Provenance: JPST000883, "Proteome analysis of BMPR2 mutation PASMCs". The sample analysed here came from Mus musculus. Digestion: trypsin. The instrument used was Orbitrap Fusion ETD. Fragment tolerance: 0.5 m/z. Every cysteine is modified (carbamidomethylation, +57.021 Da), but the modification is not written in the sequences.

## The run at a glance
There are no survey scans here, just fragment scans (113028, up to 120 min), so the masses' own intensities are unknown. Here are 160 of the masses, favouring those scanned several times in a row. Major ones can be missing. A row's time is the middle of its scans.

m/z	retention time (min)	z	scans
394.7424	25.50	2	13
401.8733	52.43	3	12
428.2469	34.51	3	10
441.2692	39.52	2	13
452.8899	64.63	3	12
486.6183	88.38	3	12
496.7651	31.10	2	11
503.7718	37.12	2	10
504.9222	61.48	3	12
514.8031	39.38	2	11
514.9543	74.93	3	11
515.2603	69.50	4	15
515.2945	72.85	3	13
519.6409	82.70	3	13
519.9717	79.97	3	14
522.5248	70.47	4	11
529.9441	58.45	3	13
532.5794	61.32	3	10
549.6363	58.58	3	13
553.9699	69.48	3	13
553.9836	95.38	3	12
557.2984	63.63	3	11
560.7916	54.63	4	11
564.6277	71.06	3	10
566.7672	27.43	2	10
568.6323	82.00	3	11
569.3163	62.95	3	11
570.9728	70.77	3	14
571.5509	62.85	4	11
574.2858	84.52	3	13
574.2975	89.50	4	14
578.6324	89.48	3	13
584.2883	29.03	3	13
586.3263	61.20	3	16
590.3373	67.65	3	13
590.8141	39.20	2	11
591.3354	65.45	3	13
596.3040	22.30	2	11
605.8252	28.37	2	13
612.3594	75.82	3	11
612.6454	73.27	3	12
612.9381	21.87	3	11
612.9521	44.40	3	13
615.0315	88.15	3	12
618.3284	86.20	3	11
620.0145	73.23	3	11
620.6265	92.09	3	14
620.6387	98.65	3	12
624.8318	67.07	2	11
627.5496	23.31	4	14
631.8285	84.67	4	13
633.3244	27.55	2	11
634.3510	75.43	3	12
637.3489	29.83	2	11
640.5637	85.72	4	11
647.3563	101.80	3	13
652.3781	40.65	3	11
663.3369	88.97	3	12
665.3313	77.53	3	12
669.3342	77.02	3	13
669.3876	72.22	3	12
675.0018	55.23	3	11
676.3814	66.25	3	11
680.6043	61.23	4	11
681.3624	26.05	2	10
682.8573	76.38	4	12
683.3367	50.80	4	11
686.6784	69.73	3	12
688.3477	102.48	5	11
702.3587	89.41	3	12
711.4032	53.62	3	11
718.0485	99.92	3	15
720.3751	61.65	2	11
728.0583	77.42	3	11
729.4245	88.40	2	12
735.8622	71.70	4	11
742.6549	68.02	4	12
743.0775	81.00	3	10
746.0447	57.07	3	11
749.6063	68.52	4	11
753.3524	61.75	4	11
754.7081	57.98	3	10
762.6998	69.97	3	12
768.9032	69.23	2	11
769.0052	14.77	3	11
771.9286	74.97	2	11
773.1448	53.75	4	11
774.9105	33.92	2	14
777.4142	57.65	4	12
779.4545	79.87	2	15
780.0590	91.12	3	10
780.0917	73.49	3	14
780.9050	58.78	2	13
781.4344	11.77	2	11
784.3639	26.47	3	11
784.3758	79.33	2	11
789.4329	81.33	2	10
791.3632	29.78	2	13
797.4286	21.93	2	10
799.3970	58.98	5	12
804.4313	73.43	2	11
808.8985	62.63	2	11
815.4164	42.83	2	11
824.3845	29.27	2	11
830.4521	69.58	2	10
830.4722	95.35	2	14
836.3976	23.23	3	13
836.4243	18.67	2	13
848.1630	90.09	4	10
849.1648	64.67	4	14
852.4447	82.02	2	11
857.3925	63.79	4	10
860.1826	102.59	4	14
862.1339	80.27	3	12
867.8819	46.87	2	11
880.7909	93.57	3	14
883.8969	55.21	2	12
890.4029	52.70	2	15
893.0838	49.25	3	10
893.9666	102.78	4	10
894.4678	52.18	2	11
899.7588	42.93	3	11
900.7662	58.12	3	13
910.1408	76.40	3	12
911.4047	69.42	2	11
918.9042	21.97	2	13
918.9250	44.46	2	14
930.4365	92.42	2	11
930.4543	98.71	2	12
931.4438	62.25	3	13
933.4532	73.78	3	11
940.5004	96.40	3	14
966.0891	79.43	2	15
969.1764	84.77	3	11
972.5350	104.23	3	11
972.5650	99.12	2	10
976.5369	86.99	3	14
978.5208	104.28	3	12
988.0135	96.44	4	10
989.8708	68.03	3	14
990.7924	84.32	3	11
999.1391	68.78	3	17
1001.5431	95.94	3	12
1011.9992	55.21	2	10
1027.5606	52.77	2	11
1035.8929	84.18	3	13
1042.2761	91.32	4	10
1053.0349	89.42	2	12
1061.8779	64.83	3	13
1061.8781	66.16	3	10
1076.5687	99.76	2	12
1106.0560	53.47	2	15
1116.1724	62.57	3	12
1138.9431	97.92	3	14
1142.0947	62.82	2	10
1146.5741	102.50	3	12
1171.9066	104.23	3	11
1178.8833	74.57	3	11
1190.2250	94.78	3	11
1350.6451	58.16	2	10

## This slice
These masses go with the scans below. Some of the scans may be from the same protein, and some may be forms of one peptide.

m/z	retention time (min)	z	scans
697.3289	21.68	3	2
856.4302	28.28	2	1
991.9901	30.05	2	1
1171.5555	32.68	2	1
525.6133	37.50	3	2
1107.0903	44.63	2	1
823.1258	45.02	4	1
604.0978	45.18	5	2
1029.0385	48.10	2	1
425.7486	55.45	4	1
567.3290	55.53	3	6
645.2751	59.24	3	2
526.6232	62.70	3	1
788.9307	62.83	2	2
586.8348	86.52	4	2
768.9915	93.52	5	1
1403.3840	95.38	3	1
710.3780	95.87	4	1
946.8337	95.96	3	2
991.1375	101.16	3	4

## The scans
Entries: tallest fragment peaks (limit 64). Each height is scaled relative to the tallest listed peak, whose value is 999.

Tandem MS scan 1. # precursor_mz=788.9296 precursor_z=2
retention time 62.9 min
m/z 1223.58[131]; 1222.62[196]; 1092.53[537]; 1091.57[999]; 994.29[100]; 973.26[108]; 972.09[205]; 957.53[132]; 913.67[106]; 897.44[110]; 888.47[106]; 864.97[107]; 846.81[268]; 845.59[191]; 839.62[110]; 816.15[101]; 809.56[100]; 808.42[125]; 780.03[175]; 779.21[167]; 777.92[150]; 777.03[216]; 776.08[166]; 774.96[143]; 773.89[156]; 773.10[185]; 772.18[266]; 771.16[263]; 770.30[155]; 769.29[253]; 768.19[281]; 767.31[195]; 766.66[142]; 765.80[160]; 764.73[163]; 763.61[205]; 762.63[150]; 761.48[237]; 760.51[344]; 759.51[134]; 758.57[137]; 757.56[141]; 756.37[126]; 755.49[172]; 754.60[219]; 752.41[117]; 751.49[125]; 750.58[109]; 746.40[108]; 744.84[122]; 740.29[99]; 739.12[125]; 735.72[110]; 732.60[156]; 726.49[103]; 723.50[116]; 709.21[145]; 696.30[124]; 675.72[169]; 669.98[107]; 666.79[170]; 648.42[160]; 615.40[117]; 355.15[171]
Matches:
1) LLQMPSVVNYSGLR - very high, 99%
From: Inverted formin-2 (Inf2, Q0GNC1)
Annotated peaks:
ion	m/z
b(3)	355.15
y(6)	709.21
y(13)++	732.60
prec-H2O++	780.03
y(7)	808.42
y(10)	1091.57
y(10) isotope	1092.53
y(11)	1222.62
y(11) isotope	1223.58

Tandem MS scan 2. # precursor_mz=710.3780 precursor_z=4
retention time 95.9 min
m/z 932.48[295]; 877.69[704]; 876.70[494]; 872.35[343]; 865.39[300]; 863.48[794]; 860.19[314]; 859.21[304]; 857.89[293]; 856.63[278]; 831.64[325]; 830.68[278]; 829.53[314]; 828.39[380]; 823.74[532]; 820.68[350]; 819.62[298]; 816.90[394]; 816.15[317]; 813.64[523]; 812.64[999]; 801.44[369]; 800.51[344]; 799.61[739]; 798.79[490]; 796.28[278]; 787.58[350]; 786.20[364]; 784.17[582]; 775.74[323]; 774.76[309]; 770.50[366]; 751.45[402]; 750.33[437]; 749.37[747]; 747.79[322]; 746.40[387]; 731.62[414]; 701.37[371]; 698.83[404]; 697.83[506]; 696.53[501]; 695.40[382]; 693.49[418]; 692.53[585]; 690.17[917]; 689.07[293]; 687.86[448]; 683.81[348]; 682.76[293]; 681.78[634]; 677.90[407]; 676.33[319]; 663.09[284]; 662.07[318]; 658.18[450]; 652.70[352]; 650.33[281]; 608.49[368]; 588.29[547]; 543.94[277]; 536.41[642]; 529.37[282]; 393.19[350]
Matches:
1) GTGKWTAISALEYGMPVTLIGEAVFAR - high, 90%
From: 6-phosphogluconate dehydrogenase, decarboxylating (Pgd, Q9DCD0)
Annotated peaks:
ion	m/z
y(3)	393.19
b(11)++	543.94
b(13)++	690.17
y(6)	692.53
y(7)	749.37
y(7) isotope	750.33
b(15)++	784.17
y(15)++	812.64
b(18)++	932.48

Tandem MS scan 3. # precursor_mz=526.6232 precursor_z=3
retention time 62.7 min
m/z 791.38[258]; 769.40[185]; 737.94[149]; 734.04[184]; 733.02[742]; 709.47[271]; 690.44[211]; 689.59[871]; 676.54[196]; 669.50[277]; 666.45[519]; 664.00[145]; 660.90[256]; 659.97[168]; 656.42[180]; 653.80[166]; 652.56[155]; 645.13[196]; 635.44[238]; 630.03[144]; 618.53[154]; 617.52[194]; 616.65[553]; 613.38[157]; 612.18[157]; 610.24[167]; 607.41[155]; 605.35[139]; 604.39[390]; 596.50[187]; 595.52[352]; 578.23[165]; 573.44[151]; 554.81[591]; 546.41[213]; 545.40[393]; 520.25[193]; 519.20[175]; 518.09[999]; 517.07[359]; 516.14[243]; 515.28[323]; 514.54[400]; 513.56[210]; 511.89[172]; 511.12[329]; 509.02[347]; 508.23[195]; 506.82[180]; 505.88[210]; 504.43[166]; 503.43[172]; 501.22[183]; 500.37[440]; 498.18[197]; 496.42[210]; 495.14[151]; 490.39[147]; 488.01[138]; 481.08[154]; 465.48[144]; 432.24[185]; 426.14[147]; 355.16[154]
Matches:
1) LLQMPSVVNYSGLR selected as M+1 - low, 60%
From: Inverted formin-2 (Inf2, Q0GNC1), if the peptide is right
Annotated peaks:
ion	m/z
y(4)	432.24
b(10)++	573.44
y(5)	595.52
b(11)++	616.65
y(6)	709.47
b(7)	769.40

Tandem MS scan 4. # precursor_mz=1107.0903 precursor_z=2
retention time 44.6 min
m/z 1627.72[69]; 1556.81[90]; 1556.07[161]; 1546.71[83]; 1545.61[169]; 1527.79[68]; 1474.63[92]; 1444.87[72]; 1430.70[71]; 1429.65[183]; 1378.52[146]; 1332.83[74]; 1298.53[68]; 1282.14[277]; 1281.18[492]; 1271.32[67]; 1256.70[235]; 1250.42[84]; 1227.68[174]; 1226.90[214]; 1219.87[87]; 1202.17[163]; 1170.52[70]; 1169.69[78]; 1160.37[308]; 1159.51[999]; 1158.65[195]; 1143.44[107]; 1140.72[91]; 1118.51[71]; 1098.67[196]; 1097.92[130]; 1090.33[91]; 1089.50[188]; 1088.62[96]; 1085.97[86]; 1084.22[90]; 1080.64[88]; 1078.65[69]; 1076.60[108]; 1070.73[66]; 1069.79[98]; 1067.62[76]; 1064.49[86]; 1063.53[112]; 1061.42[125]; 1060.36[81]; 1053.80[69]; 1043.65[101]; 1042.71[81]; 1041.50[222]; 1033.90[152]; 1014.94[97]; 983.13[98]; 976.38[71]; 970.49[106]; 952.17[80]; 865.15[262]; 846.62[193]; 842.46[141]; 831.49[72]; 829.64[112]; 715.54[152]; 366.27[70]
Matches:
1) QIQDAIDMEKAQQALVQKR - very high, 99%
From: ATP synthase peripheral stalk subunit b, mitochondrial (Atp5pb, Q9CQQ7)
Annotated peaks:
ion	m/z
y(12)++	715.54
y(14)++	829.64
y(7)	842.46
y(15)++	865.15
y(8)	970.49
y(9)	1041.50
prec-H2O++	1097.92
y(10)	1169.69
y(10) isotope	1170.52
y(11)	1298.53
y(12)	1429.65
y(12) isotope	1430.70
y(13)-NH3	1527.79

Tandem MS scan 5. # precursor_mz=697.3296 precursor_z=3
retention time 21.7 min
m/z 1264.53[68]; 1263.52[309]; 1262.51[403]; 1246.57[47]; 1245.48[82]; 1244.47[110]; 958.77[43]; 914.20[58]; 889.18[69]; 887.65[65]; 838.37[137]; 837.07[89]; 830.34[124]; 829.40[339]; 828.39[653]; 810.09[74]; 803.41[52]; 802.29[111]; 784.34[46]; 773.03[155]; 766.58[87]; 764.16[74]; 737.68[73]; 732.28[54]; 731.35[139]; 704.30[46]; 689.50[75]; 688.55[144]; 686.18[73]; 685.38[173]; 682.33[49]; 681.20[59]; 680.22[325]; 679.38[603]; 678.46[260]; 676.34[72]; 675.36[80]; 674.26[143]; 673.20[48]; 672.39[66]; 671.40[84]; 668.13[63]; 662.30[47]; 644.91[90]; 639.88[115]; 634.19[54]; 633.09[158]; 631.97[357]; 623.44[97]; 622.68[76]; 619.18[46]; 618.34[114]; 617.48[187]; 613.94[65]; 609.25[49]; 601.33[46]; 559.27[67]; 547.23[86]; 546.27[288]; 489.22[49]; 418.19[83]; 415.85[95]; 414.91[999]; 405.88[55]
Matches:
1) LSTLGSGGESGGDGSPGGAGATAAR - very high, 99%
From: Membrane-associated progesterone receptor component 2 (Pgrmc2, Q80UU9)
Annotated peaks:
ion	m/z
y(10)++	414.91
y(4)	418.19
y(5)	489.22
y(6)	546.27
y(6) isotope	547.23
b(6)	559.27
y(15)++	601.33
b(15)++	631.97
y(16)++	644.91
b(16)-H2O++	671.40
y(8)	674.26
y(8) isotope	675.36
y(9)	731.35
y(9) isotope	732.28
y(19)++	766.58
b(19)++	773.03
b(9)-H2O	784.34
b(9)	802.29
b(9) isotope	803.41
y(10)	828.39
y(10) isotope	829.40
b(21)++	837.07
y(21)++	838.37
b(15)-H2O	1244.47
b(15)-H2O isotope	1245.48
b(15)	1262.51
b(15) isotope	1263.52

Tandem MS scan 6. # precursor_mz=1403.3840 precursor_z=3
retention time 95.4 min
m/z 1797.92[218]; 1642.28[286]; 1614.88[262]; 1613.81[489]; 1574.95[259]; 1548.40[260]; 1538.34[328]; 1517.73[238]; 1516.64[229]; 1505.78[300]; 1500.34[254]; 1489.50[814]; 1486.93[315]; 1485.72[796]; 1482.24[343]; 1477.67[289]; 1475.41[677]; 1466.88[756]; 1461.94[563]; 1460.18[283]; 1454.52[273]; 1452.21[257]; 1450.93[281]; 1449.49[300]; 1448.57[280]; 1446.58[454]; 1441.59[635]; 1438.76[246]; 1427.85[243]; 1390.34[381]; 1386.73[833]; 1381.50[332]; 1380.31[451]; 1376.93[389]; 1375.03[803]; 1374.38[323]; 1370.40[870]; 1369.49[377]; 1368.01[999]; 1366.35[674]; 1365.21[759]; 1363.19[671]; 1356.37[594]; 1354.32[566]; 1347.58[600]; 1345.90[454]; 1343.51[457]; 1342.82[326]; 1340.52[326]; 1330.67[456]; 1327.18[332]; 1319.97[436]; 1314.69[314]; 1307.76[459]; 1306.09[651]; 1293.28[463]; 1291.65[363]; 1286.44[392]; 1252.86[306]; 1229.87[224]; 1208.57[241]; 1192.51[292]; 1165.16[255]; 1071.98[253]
Matches:
1) IPTFPQLLTDGHYMTLPLSLDQLPCEDLTGGSGGVPVLR - low, 60%
2) PSAIFKISGLKSVHTEDVGQLLQFCFIICSLSGPDDTK - very low, 5%
The fragments do not clearly separate these candidates.
From: Uroplakin 3B (Upk3b, A0A0R4J0S8), if the peptide is right
Annotated peaks under the best match:
ion	m/z
y(26)++	1363.19
y(15)	1516.64
y(15) isotope	1517.73
y(16)	1613.81

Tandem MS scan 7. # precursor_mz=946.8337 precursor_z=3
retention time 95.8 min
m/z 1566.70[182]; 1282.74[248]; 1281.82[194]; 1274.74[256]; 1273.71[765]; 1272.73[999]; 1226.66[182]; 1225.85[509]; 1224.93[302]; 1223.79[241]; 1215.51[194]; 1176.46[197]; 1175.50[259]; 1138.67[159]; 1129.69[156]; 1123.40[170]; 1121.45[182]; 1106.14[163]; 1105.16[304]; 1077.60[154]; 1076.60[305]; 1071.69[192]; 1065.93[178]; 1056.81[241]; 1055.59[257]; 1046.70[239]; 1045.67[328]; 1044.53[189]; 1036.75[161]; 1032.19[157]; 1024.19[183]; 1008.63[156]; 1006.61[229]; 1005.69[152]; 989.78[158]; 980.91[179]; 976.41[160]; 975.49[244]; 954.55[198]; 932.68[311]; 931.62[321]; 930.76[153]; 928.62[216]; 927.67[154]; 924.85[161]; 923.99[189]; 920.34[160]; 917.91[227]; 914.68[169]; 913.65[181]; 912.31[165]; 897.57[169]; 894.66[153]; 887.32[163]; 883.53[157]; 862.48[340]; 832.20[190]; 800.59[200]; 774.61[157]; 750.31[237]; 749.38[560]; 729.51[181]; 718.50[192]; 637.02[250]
Matches:
1) GTGKWTAISALEYGMPVTLIGEAVFAR - high, 90%
From: 6-phosphogluconate dehydrogenase, decarboxylating (Pgd, Q9DCD0)
Annotated peaks:
ion	m/z
y(12)++	637.02
b(14)++	718.50
y(7)	749.38
y(7) isotope	750.31
y(8)	862.48
y(9)	975.49
y(9) isotope	976.41
b(20)++	1045.67
y(10)	1076.60
y(10) isotope	1077.60
b(22)-H2O++	1129.69
b(22)++	1138.67
b(24)++	1223.79
y(12)	1272.73
y(12) isotope	1273.71
b(15)	1566.70

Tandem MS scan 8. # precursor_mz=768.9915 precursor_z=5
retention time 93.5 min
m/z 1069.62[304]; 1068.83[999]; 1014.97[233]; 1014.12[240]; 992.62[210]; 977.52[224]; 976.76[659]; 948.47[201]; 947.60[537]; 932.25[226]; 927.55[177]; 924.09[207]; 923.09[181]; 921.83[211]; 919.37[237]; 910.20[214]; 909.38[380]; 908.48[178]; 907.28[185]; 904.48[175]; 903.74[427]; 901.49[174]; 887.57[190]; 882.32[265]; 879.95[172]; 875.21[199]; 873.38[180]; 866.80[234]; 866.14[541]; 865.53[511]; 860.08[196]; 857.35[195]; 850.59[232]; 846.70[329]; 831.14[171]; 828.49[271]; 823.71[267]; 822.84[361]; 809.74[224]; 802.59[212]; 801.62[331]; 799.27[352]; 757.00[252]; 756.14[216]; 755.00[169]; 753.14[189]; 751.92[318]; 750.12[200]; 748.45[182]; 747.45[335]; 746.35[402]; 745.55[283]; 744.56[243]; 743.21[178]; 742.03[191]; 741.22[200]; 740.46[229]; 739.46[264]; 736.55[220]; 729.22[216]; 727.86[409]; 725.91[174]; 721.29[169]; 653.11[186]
Matches:
1) VVDNPIYLSDMGAALTGAESHELQDVLEETNILKR - high, 90%
From: Lon protease homolog, mitochondrial (Lonp1, Q8CGK3)
Annotated peaks:
ion	m/z
y(19)+++	727.86
y(6)	744.56
y(21)+++	799.27
y(22)+++	822.84
y(23)+++	846.70
y(24)+++	865.53
y(7)	873.38
y(25)+++	909.38
y(26)+++	947.60
y(27)+++	976.76
y(29)+++	1068.83

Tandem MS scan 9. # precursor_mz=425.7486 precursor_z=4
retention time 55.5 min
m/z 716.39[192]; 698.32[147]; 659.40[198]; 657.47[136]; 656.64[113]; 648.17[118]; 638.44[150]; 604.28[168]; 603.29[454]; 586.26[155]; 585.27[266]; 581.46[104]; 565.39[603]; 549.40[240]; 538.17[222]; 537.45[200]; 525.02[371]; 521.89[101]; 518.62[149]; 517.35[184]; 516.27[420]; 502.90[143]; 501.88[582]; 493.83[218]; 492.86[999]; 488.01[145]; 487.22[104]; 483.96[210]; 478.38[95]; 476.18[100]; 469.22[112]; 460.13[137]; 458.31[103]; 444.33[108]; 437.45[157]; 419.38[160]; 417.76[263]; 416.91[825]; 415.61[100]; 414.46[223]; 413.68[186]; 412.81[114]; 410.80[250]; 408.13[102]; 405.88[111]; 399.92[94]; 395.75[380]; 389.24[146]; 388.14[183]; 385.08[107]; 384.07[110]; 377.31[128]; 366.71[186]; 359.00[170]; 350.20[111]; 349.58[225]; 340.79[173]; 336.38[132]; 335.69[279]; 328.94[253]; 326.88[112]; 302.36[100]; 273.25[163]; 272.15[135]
Matches:
1) IRIDSLSAQLSQLQK - very high, 99%
From: Prelamin-A/C (Lmna, P48678)
Annotated peaks:
ion	m/z
y(3)	388.14
y(8)++	458.31
b(9)++	492.86
y(9)++	501.88
y(4)	516.27
y(4) isotope	517.35
b(10)++ or y(10)-H2O++	549.40
b(5) or y(5)-H2O	585.27
y(5)	603.29
y(5) isotope	604.28
y(12)++	659.40
b(6) or y(6)-H2O	698.32
y(6)	716.39

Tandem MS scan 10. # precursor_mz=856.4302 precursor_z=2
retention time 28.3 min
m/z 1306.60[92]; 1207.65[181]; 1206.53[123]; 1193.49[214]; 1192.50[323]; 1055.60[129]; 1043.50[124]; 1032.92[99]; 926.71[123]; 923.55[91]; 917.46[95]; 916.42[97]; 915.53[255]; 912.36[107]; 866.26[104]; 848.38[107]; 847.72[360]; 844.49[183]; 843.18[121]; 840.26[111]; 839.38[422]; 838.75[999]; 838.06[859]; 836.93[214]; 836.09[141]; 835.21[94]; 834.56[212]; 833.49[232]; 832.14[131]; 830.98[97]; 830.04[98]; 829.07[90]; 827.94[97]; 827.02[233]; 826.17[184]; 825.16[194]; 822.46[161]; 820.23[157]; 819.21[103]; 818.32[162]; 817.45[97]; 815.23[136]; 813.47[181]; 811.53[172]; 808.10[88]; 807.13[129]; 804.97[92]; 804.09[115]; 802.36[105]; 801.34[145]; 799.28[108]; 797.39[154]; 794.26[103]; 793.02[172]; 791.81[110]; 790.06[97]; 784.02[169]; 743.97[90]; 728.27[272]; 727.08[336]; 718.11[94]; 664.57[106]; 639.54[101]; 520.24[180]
Matches:
1) MKFVYKEEHPFEK - very high, 99%
From: Gamma-aminobutyric acid receptor-associated protein (Gabarap, Q9DCD6)
Annotated peaks:
ion	m/z
y(4)	520.24
y(11)++	727.08
b(6)	797.39
prec-H2O++	847.72
y(7)	915.53
y(7) isotope	916.42
y(8)	1043.50
b(8)	1055.60
b(9)	1192.50
b(9) isotope	1193.49
y(9)	1206.53

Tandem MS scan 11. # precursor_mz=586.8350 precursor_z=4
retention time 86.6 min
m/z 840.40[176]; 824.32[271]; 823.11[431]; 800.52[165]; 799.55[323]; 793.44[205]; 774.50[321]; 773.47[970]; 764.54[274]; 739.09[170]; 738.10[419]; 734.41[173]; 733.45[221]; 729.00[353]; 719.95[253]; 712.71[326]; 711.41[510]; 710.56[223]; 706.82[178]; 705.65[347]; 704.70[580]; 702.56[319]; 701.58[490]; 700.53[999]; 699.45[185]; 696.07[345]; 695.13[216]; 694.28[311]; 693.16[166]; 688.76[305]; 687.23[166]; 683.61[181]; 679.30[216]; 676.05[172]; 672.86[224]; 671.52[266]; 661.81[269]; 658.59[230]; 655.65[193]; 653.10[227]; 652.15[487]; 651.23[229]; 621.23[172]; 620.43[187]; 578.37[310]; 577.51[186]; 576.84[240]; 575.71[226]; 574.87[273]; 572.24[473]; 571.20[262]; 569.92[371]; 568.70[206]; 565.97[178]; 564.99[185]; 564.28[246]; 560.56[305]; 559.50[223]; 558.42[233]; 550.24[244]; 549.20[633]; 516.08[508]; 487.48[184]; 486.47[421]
Matches:
1) TLCGLDESKAQLSAAVLTLLIK - high, 90%
From: Lon protease homolog, mitochondrial (Lonp1, Q8CGK3)
Annotated peaks:
ion	m/z
y(4)	486.47
y(4) isotope	487.48
y(6)	700.53
y(6) isotope	701.58
b(14)++	738.10
b(15)++	773.47
y(7)	799.55
y(7) isotope	800.52
b(16)++	823.11

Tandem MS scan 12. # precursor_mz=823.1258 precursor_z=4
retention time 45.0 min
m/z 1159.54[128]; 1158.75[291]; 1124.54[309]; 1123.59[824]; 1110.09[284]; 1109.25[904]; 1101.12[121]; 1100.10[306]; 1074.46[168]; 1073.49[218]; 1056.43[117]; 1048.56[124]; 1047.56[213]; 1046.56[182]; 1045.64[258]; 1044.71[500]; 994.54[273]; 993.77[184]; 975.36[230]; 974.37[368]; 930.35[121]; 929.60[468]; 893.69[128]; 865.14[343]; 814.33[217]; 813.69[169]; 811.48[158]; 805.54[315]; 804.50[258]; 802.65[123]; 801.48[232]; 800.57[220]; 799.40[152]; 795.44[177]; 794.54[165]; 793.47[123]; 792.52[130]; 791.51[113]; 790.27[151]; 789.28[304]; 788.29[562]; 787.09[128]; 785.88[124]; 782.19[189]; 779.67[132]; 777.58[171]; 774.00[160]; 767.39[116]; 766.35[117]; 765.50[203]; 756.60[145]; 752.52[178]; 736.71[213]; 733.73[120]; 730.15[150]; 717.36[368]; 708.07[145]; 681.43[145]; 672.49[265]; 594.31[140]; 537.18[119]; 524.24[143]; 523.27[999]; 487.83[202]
Matches:
1) HVEMYQWVETEESSEYTEDGQVKKETK - high, 90%
From: Transmembrane protein 43 (Tmem43, Q9DBS1)
Annotated peaks:
ion	m/z
b(7)++	487.83
b(8)++	537.18
b(6)	788.29
b(6) isotope	789.28
y(15)++	865.14
y(16)++	929.60
b(7)	974.37
b(7) isotope	975.36
y(18)++	1044.71
b(8)	1073.49
b(8) isotope	1074.46
y(19)++	1109.25
y(20)++	1158.75

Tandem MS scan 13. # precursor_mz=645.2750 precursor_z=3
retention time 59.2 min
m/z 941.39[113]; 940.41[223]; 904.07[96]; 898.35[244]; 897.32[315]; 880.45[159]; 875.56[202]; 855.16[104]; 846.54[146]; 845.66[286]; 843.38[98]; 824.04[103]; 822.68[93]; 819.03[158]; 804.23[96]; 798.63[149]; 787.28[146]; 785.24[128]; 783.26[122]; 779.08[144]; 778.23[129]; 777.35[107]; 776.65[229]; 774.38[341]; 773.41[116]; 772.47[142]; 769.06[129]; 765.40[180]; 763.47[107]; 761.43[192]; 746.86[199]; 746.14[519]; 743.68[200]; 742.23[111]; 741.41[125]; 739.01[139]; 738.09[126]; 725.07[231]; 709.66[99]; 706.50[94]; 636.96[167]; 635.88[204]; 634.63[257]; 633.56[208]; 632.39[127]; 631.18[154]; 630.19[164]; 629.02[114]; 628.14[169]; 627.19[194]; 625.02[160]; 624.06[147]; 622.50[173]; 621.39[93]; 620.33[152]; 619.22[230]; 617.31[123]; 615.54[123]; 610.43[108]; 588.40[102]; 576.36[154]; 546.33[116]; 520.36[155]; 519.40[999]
Matches:
1) MLYDMENPPADDYFGR - very high, 99%
From: Lipoma-preferred partner homolog (Lpp, Q8BFW7)
Annotated peaks:
ion	m/z
y(9)++	519.40
b(9)++	546.33
y(10)++	576.36
y(12)++	706.50
y(6)	772.47
b(6)	783.26
y(7)	843.38
b(7)	897.32
y(8)	940.41
y(8) isotope	941.39

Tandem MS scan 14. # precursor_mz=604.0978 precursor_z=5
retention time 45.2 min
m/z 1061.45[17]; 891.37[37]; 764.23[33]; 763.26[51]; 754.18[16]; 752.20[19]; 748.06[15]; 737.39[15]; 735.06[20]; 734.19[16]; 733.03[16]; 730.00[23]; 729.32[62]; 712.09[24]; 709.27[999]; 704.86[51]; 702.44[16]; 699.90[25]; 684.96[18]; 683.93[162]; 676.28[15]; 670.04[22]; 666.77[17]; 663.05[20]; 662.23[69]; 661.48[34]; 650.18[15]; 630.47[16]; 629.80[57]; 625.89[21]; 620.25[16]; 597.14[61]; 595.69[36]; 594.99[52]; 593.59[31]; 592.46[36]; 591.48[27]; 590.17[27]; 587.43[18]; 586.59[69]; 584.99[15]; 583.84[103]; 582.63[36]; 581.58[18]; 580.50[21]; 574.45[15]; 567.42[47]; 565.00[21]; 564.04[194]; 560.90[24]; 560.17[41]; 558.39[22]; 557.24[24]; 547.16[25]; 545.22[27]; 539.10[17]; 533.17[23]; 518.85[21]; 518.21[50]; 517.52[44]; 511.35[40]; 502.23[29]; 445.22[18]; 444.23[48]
Matches:
1) DTVTYEDVHVNFTKEEWTLLHPSQK - low, 40%
From: Myocardial ischemic preconditioning up-regulated protein 1 (BC024063, A0A1W2P7G7), if the peptide is right
Annotated peaks:
ion	m/z
y(6) or b(6)	709.27

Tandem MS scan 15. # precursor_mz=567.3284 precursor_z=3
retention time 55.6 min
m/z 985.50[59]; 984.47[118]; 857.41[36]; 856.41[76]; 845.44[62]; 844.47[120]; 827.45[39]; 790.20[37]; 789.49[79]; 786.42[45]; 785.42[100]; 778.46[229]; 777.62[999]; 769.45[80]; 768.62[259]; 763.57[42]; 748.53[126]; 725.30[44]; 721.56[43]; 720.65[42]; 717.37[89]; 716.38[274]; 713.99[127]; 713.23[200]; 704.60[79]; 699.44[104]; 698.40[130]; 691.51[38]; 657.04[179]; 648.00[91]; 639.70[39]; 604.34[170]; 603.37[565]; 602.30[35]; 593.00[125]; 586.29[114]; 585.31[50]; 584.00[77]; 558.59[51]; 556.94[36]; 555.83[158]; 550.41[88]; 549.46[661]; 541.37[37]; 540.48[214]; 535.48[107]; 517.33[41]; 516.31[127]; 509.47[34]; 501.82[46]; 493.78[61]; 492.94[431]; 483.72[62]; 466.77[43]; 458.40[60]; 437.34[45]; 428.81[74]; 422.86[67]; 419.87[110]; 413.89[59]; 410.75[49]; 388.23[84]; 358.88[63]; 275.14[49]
Same neutral mass as scan 9, at another charge and at about the same time. Shared peaks include scan 9's b(9)++, y(3), y(4), y(5), y(6), y(8)++ and y(9)++.
Matches:
1) IRIDSLSAQLSQLQK - very high, 99%
From: Prelamin-A/C (Lmna, P48678)
Annotated peaks:
ion	m/z
y(2)	275.14
y(3)	388.23
b(8)-H2O++	419.87
y(7)++	422.86
b(8)++	428.81
y(8)++	458.40
b(9)++	492.94
y(9)++	501.82
y(4)	516.31
y(4) isotope	517.33
b(10)-H2O++	540.48
b(10)++	549.46
y(5)-NH3	586.29
b(11)++ or y(11)-H2O++	593.00
y(5)	603.37
y(5) isotope	604.34
b(12)-H2O++	648.00
b(12)++	657.04
b(6)	698.40
b(13)++	713.23
y(6)	716.38
y(6) isotope	717.37
b(14)-H2O++	768.62
b(14)++	777.62
b(7)	785.42
b(7) isotope	786.42
y(7)-NH3	827.45
y(7)	844.47
y(7) isotope	845.44
b(8)	856.41
b(8) isotope	857.41
b(9)	984.47

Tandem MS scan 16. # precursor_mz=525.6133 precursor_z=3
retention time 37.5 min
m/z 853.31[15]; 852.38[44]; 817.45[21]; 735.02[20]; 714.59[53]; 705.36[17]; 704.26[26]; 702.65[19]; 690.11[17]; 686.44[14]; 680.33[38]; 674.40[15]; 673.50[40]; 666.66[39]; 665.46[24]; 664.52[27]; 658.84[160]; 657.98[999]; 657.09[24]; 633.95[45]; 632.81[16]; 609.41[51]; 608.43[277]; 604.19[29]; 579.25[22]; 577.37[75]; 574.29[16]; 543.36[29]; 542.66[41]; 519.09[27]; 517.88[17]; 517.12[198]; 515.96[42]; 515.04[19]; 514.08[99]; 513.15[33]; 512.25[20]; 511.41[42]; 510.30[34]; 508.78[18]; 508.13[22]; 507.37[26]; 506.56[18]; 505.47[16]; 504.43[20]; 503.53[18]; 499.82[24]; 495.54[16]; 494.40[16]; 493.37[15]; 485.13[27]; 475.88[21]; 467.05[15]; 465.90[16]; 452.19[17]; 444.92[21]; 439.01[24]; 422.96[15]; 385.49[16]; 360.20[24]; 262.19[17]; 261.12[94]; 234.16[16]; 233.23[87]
Matches:
1) FLVMDAAGPPKAETK - very high, 99%
From: Uroplakin 3B (Upk3b, A0A0R4J0S8)
Annotated peaks:
ion	m/z
a(2)	233.23
b(2)	261.12
y(12)++	608.43
y(13)++	657.98
b(13)++	664.52
y(6)	673.50
y(6) isotope	674.40

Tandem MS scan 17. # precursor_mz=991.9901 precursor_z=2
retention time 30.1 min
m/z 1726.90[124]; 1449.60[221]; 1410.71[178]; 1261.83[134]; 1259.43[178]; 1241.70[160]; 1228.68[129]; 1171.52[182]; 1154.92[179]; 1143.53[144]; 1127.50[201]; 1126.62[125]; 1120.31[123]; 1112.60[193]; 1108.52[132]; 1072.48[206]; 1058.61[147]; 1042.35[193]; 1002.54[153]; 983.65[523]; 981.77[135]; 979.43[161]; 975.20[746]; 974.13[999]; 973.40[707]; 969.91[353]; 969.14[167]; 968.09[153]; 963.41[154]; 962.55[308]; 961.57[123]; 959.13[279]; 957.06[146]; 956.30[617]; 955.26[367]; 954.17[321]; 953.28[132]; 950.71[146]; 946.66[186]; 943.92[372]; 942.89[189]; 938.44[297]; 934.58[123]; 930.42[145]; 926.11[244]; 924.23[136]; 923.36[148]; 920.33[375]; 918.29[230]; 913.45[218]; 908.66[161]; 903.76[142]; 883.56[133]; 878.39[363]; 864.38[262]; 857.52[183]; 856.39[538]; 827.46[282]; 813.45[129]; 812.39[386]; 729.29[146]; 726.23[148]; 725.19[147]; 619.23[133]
Matches:
1) RGLCSGPGAGEESPAATLPR - high, 90%
From: Membrane-associated progesterone receptor component 2 (Pgrmc2, Q80UU9)
Annotated peaks:
ion	m/z
y(8)	812.39
y(8) isotope	813.45
b(9)	856.39
b(9) isotope	857.52
b(10)	913.45
b(11)	1042.35
y(11)	1127.50
b(12)	1171.52

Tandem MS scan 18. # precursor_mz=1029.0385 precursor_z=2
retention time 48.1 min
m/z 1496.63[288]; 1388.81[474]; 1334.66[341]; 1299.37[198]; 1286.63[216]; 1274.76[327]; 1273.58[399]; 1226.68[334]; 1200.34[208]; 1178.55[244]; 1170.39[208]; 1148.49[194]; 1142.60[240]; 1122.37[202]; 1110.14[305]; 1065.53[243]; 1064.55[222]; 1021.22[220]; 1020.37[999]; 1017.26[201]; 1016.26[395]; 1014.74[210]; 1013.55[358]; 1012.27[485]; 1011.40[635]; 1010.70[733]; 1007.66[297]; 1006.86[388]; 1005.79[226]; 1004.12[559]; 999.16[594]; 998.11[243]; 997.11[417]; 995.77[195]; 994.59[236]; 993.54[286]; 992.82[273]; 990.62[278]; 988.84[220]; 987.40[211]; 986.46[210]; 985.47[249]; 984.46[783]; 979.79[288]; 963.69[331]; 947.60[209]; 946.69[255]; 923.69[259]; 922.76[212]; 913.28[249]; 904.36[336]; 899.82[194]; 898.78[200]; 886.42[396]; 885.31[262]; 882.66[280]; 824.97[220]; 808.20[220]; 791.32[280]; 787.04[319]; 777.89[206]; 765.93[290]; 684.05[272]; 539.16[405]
Compared with scan 4, the neutral mass is about 156.10 Da lighter. Moved by the same mass, divided by the ion's charge: scan 4's y(9) to 885.31 (y(8) here), y(10) to 1013.55 (y(9) here), y(11) to 1142.60 (y(10) here), y(12) to 1273.58 (y(11) here), y(15)++ to 787.04 (y(14)++ here).
Matches:
1) QIQDAIDMEKAQQALVQK - high, 90%
From: ATP synthase peripheral stalk subunit b, mitochondrial (Atp5pb, Q9CQQ7)
Annotated peaks:
ion	m/z
b(5)-NH3	539.16
y(14)++	787.04
y(8)	885.31
y(9)	1013.55
y(9) isotope	1014.74
prec-H2O++	1020.37
y(10)	1142.60
y(11)	1273.58
y(11) isotope	1274.76
y(12)	1388.81

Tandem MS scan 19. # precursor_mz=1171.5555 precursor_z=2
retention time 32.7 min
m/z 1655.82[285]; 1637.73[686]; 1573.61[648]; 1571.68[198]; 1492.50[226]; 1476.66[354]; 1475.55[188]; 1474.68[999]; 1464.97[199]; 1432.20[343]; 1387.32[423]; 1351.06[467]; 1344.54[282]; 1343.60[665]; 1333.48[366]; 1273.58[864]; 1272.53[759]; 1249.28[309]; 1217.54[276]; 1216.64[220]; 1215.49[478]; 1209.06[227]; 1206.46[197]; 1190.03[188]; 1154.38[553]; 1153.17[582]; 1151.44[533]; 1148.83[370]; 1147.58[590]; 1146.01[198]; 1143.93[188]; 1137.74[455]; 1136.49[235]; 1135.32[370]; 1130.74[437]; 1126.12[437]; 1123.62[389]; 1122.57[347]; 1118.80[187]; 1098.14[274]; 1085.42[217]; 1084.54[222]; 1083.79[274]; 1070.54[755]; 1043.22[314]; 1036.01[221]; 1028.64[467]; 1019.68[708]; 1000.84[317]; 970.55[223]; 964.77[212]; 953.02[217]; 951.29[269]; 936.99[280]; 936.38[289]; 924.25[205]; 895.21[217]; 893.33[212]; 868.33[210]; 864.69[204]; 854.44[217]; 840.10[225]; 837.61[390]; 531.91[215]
Matches:
1) SAQPSPHYMAGPSSGQIYGPGPR - high, 90%
From: Lipoma-preferred partner homolog (Lpp, Q8BFW7)
Annotated peaks:
ion	m/z
b(8)	868.33
y(18)++	936.38
y(20)++	1028.64
b(21)++	1036.01
b(10)	1070.54
b(22)++	1084.54
b(12)-H2O	1206.46
y(12)	1215.49
y(12) isotope	1216.64
y(13)	1272.53
y(14)	1343.60
y(14) isotope	1344.54
y(15)	1474.68
y(15) isotope	1475.55
y(16)	1637.73

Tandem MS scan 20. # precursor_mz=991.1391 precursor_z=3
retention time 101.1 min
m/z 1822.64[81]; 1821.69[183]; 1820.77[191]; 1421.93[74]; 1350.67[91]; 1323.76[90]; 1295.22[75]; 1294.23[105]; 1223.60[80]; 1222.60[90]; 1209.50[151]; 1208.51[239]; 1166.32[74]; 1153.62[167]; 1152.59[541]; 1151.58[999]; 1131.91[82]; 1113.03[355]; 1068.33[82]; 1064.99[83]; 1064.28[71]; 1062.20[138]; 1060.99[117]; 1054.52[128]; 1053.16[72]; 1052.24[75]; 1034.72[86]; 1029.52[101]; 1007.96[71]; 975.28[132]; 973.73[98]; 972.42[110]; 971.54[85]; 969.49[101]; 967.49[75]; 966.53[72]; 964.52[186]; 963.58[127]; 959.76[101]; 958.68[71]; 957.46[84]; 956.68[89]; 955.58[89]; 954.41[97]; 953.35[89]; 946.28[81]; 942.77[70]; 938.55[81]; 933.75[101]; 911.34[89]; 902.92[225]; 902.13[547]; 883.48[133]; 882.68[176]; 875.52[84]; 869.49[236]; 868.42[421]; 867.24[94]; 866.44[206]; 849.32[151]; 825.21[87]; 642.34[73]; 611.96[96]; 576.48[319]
Matches:
1) LLDDGFGMDPFPDDLTAPWPEWALPR - high, 90%
From: Heat shock protein beta-8 (Hspb8, Q9JK92)
Annotated peaks:
ion	m/z
y(9)++	576.48
y(10)++	611.96
y(5)	642.34
b(8)	849.32
b(16)-H2O++	866.44
y(7)	868.42
y(7) isotope	869.49
b(16)++	875.52
y(15)++	882.68
b(17)-H2O++	902.13
b(17)++	911.34
b(9)-H2O	946.28
b(18)++	959.76
b(9)	964.52
y(8)	1054.52
y(18)++	1062.20
y(9)	1151.58
y(9) isotope	1152.59
b(11)	1208.51
b(11) isotope	1209.50
y(10)	1222.60
y(10) isotope	1223.60
b(23)++	1294.23
y(11)	1323.76
b(24)++	1350.67
b(17)	1820.77
b(17) isotope	1821.69

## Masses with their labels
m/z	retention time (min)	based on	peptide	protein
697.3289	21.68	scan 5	LSTLGSGGESGGDGSPGGAGATAAR	Pgrmc2
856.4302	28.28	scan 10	MKFVYKEEHPFEK	Gabarap
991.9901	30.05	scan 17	RGLCSGPGAGEESPAATLPR	Pgrmc2
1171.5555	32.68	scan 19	SAQPSPHYMAGPSSGQIYGPGPR	Lpp
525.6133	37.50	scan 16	FLVMDAAGPPKAETK	Upk3b
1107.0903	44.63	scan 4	QIQDAIDMEKAQQALVQKR	Atp5pb
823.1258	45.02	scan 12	HVEMYQWVETEESSEYTEDGQVKKETK	Tmem43
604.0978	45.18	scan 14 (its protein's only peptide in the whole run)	DTVTYEDVHVNFTKEEWTLLHPSQK (only a guess)	Myocardial ischemic preconditioning up-regulated protein 1 (A0A1W2P7G7), if the peptide is right (rests on one peptide)
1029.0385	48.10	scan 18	QIQDAIDMEKAQQALVQK	Atp5pb
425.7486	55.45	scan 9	IRIDSLSAQLSQLQK	Lmna
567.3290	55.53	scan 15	IRIDSLSAQLSQLQK	Lmna
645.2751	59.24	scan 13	MLYDMENPPADDYFGR	Lpp
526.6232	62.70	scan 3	LLQMPSVVNYSGLR selected as M+1 (uncertain)	Inf2, if the peptide is right
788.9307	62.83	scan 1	LLQMPSVVNYSGLR	Inf2
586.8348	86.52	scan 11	TLCGLDESKAQLSAAVLTLLIK	Lonp1
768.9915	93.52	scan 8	VVDNPIYLSDMGAALTGAESHELQDVLEETNILKR	Lonp1
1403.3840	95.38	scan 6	IPTFPQLLTDGHYMTLPLSLDQLPCEDLTGGSGGVPVLR (uncertain)	Upk3b, if the peptide is right
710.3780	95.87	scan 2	GTGKWTAISALEYGMPVTLIGEAVFAR	Pgd
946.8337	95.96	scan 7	GTGKWTAISALEYGMPVTLIGEAVFAR	Pgd
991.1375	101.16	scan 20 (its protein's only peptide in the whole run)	LLDDGFGMDPFPDDLTAPWPEWALPR	Hspb8 (rests on one peptide)

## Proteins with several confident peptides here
- Scans 4 and 18: 2 peptides of ATP synthase peripheral stalk subunit b, mitochondrial (Atp5pb, Q9CQQ7). These scans cover residues 145-163 of its 256 residues.
- Scans 5 and 17: 2 peptides of Membrane-associated progesterone receptor component 2 (Pgrmc2, Q80UU9). These scans cover residues 10-34 and 72-91 of its 217 residues.
- Scans 8 and 11: 2 peptides of Lon protease homolog, mitochondrial (Lonp1, Q8CGK3). These scans cover residues 313-347 and 669-690 of its 949 residues.
- Scans 13 and 19: 2 peptides of Lipoma-preferred partner homolog (Lpp, Q8BFW7). These scans cover residues 228-250 and 401-416 of its 613 residues.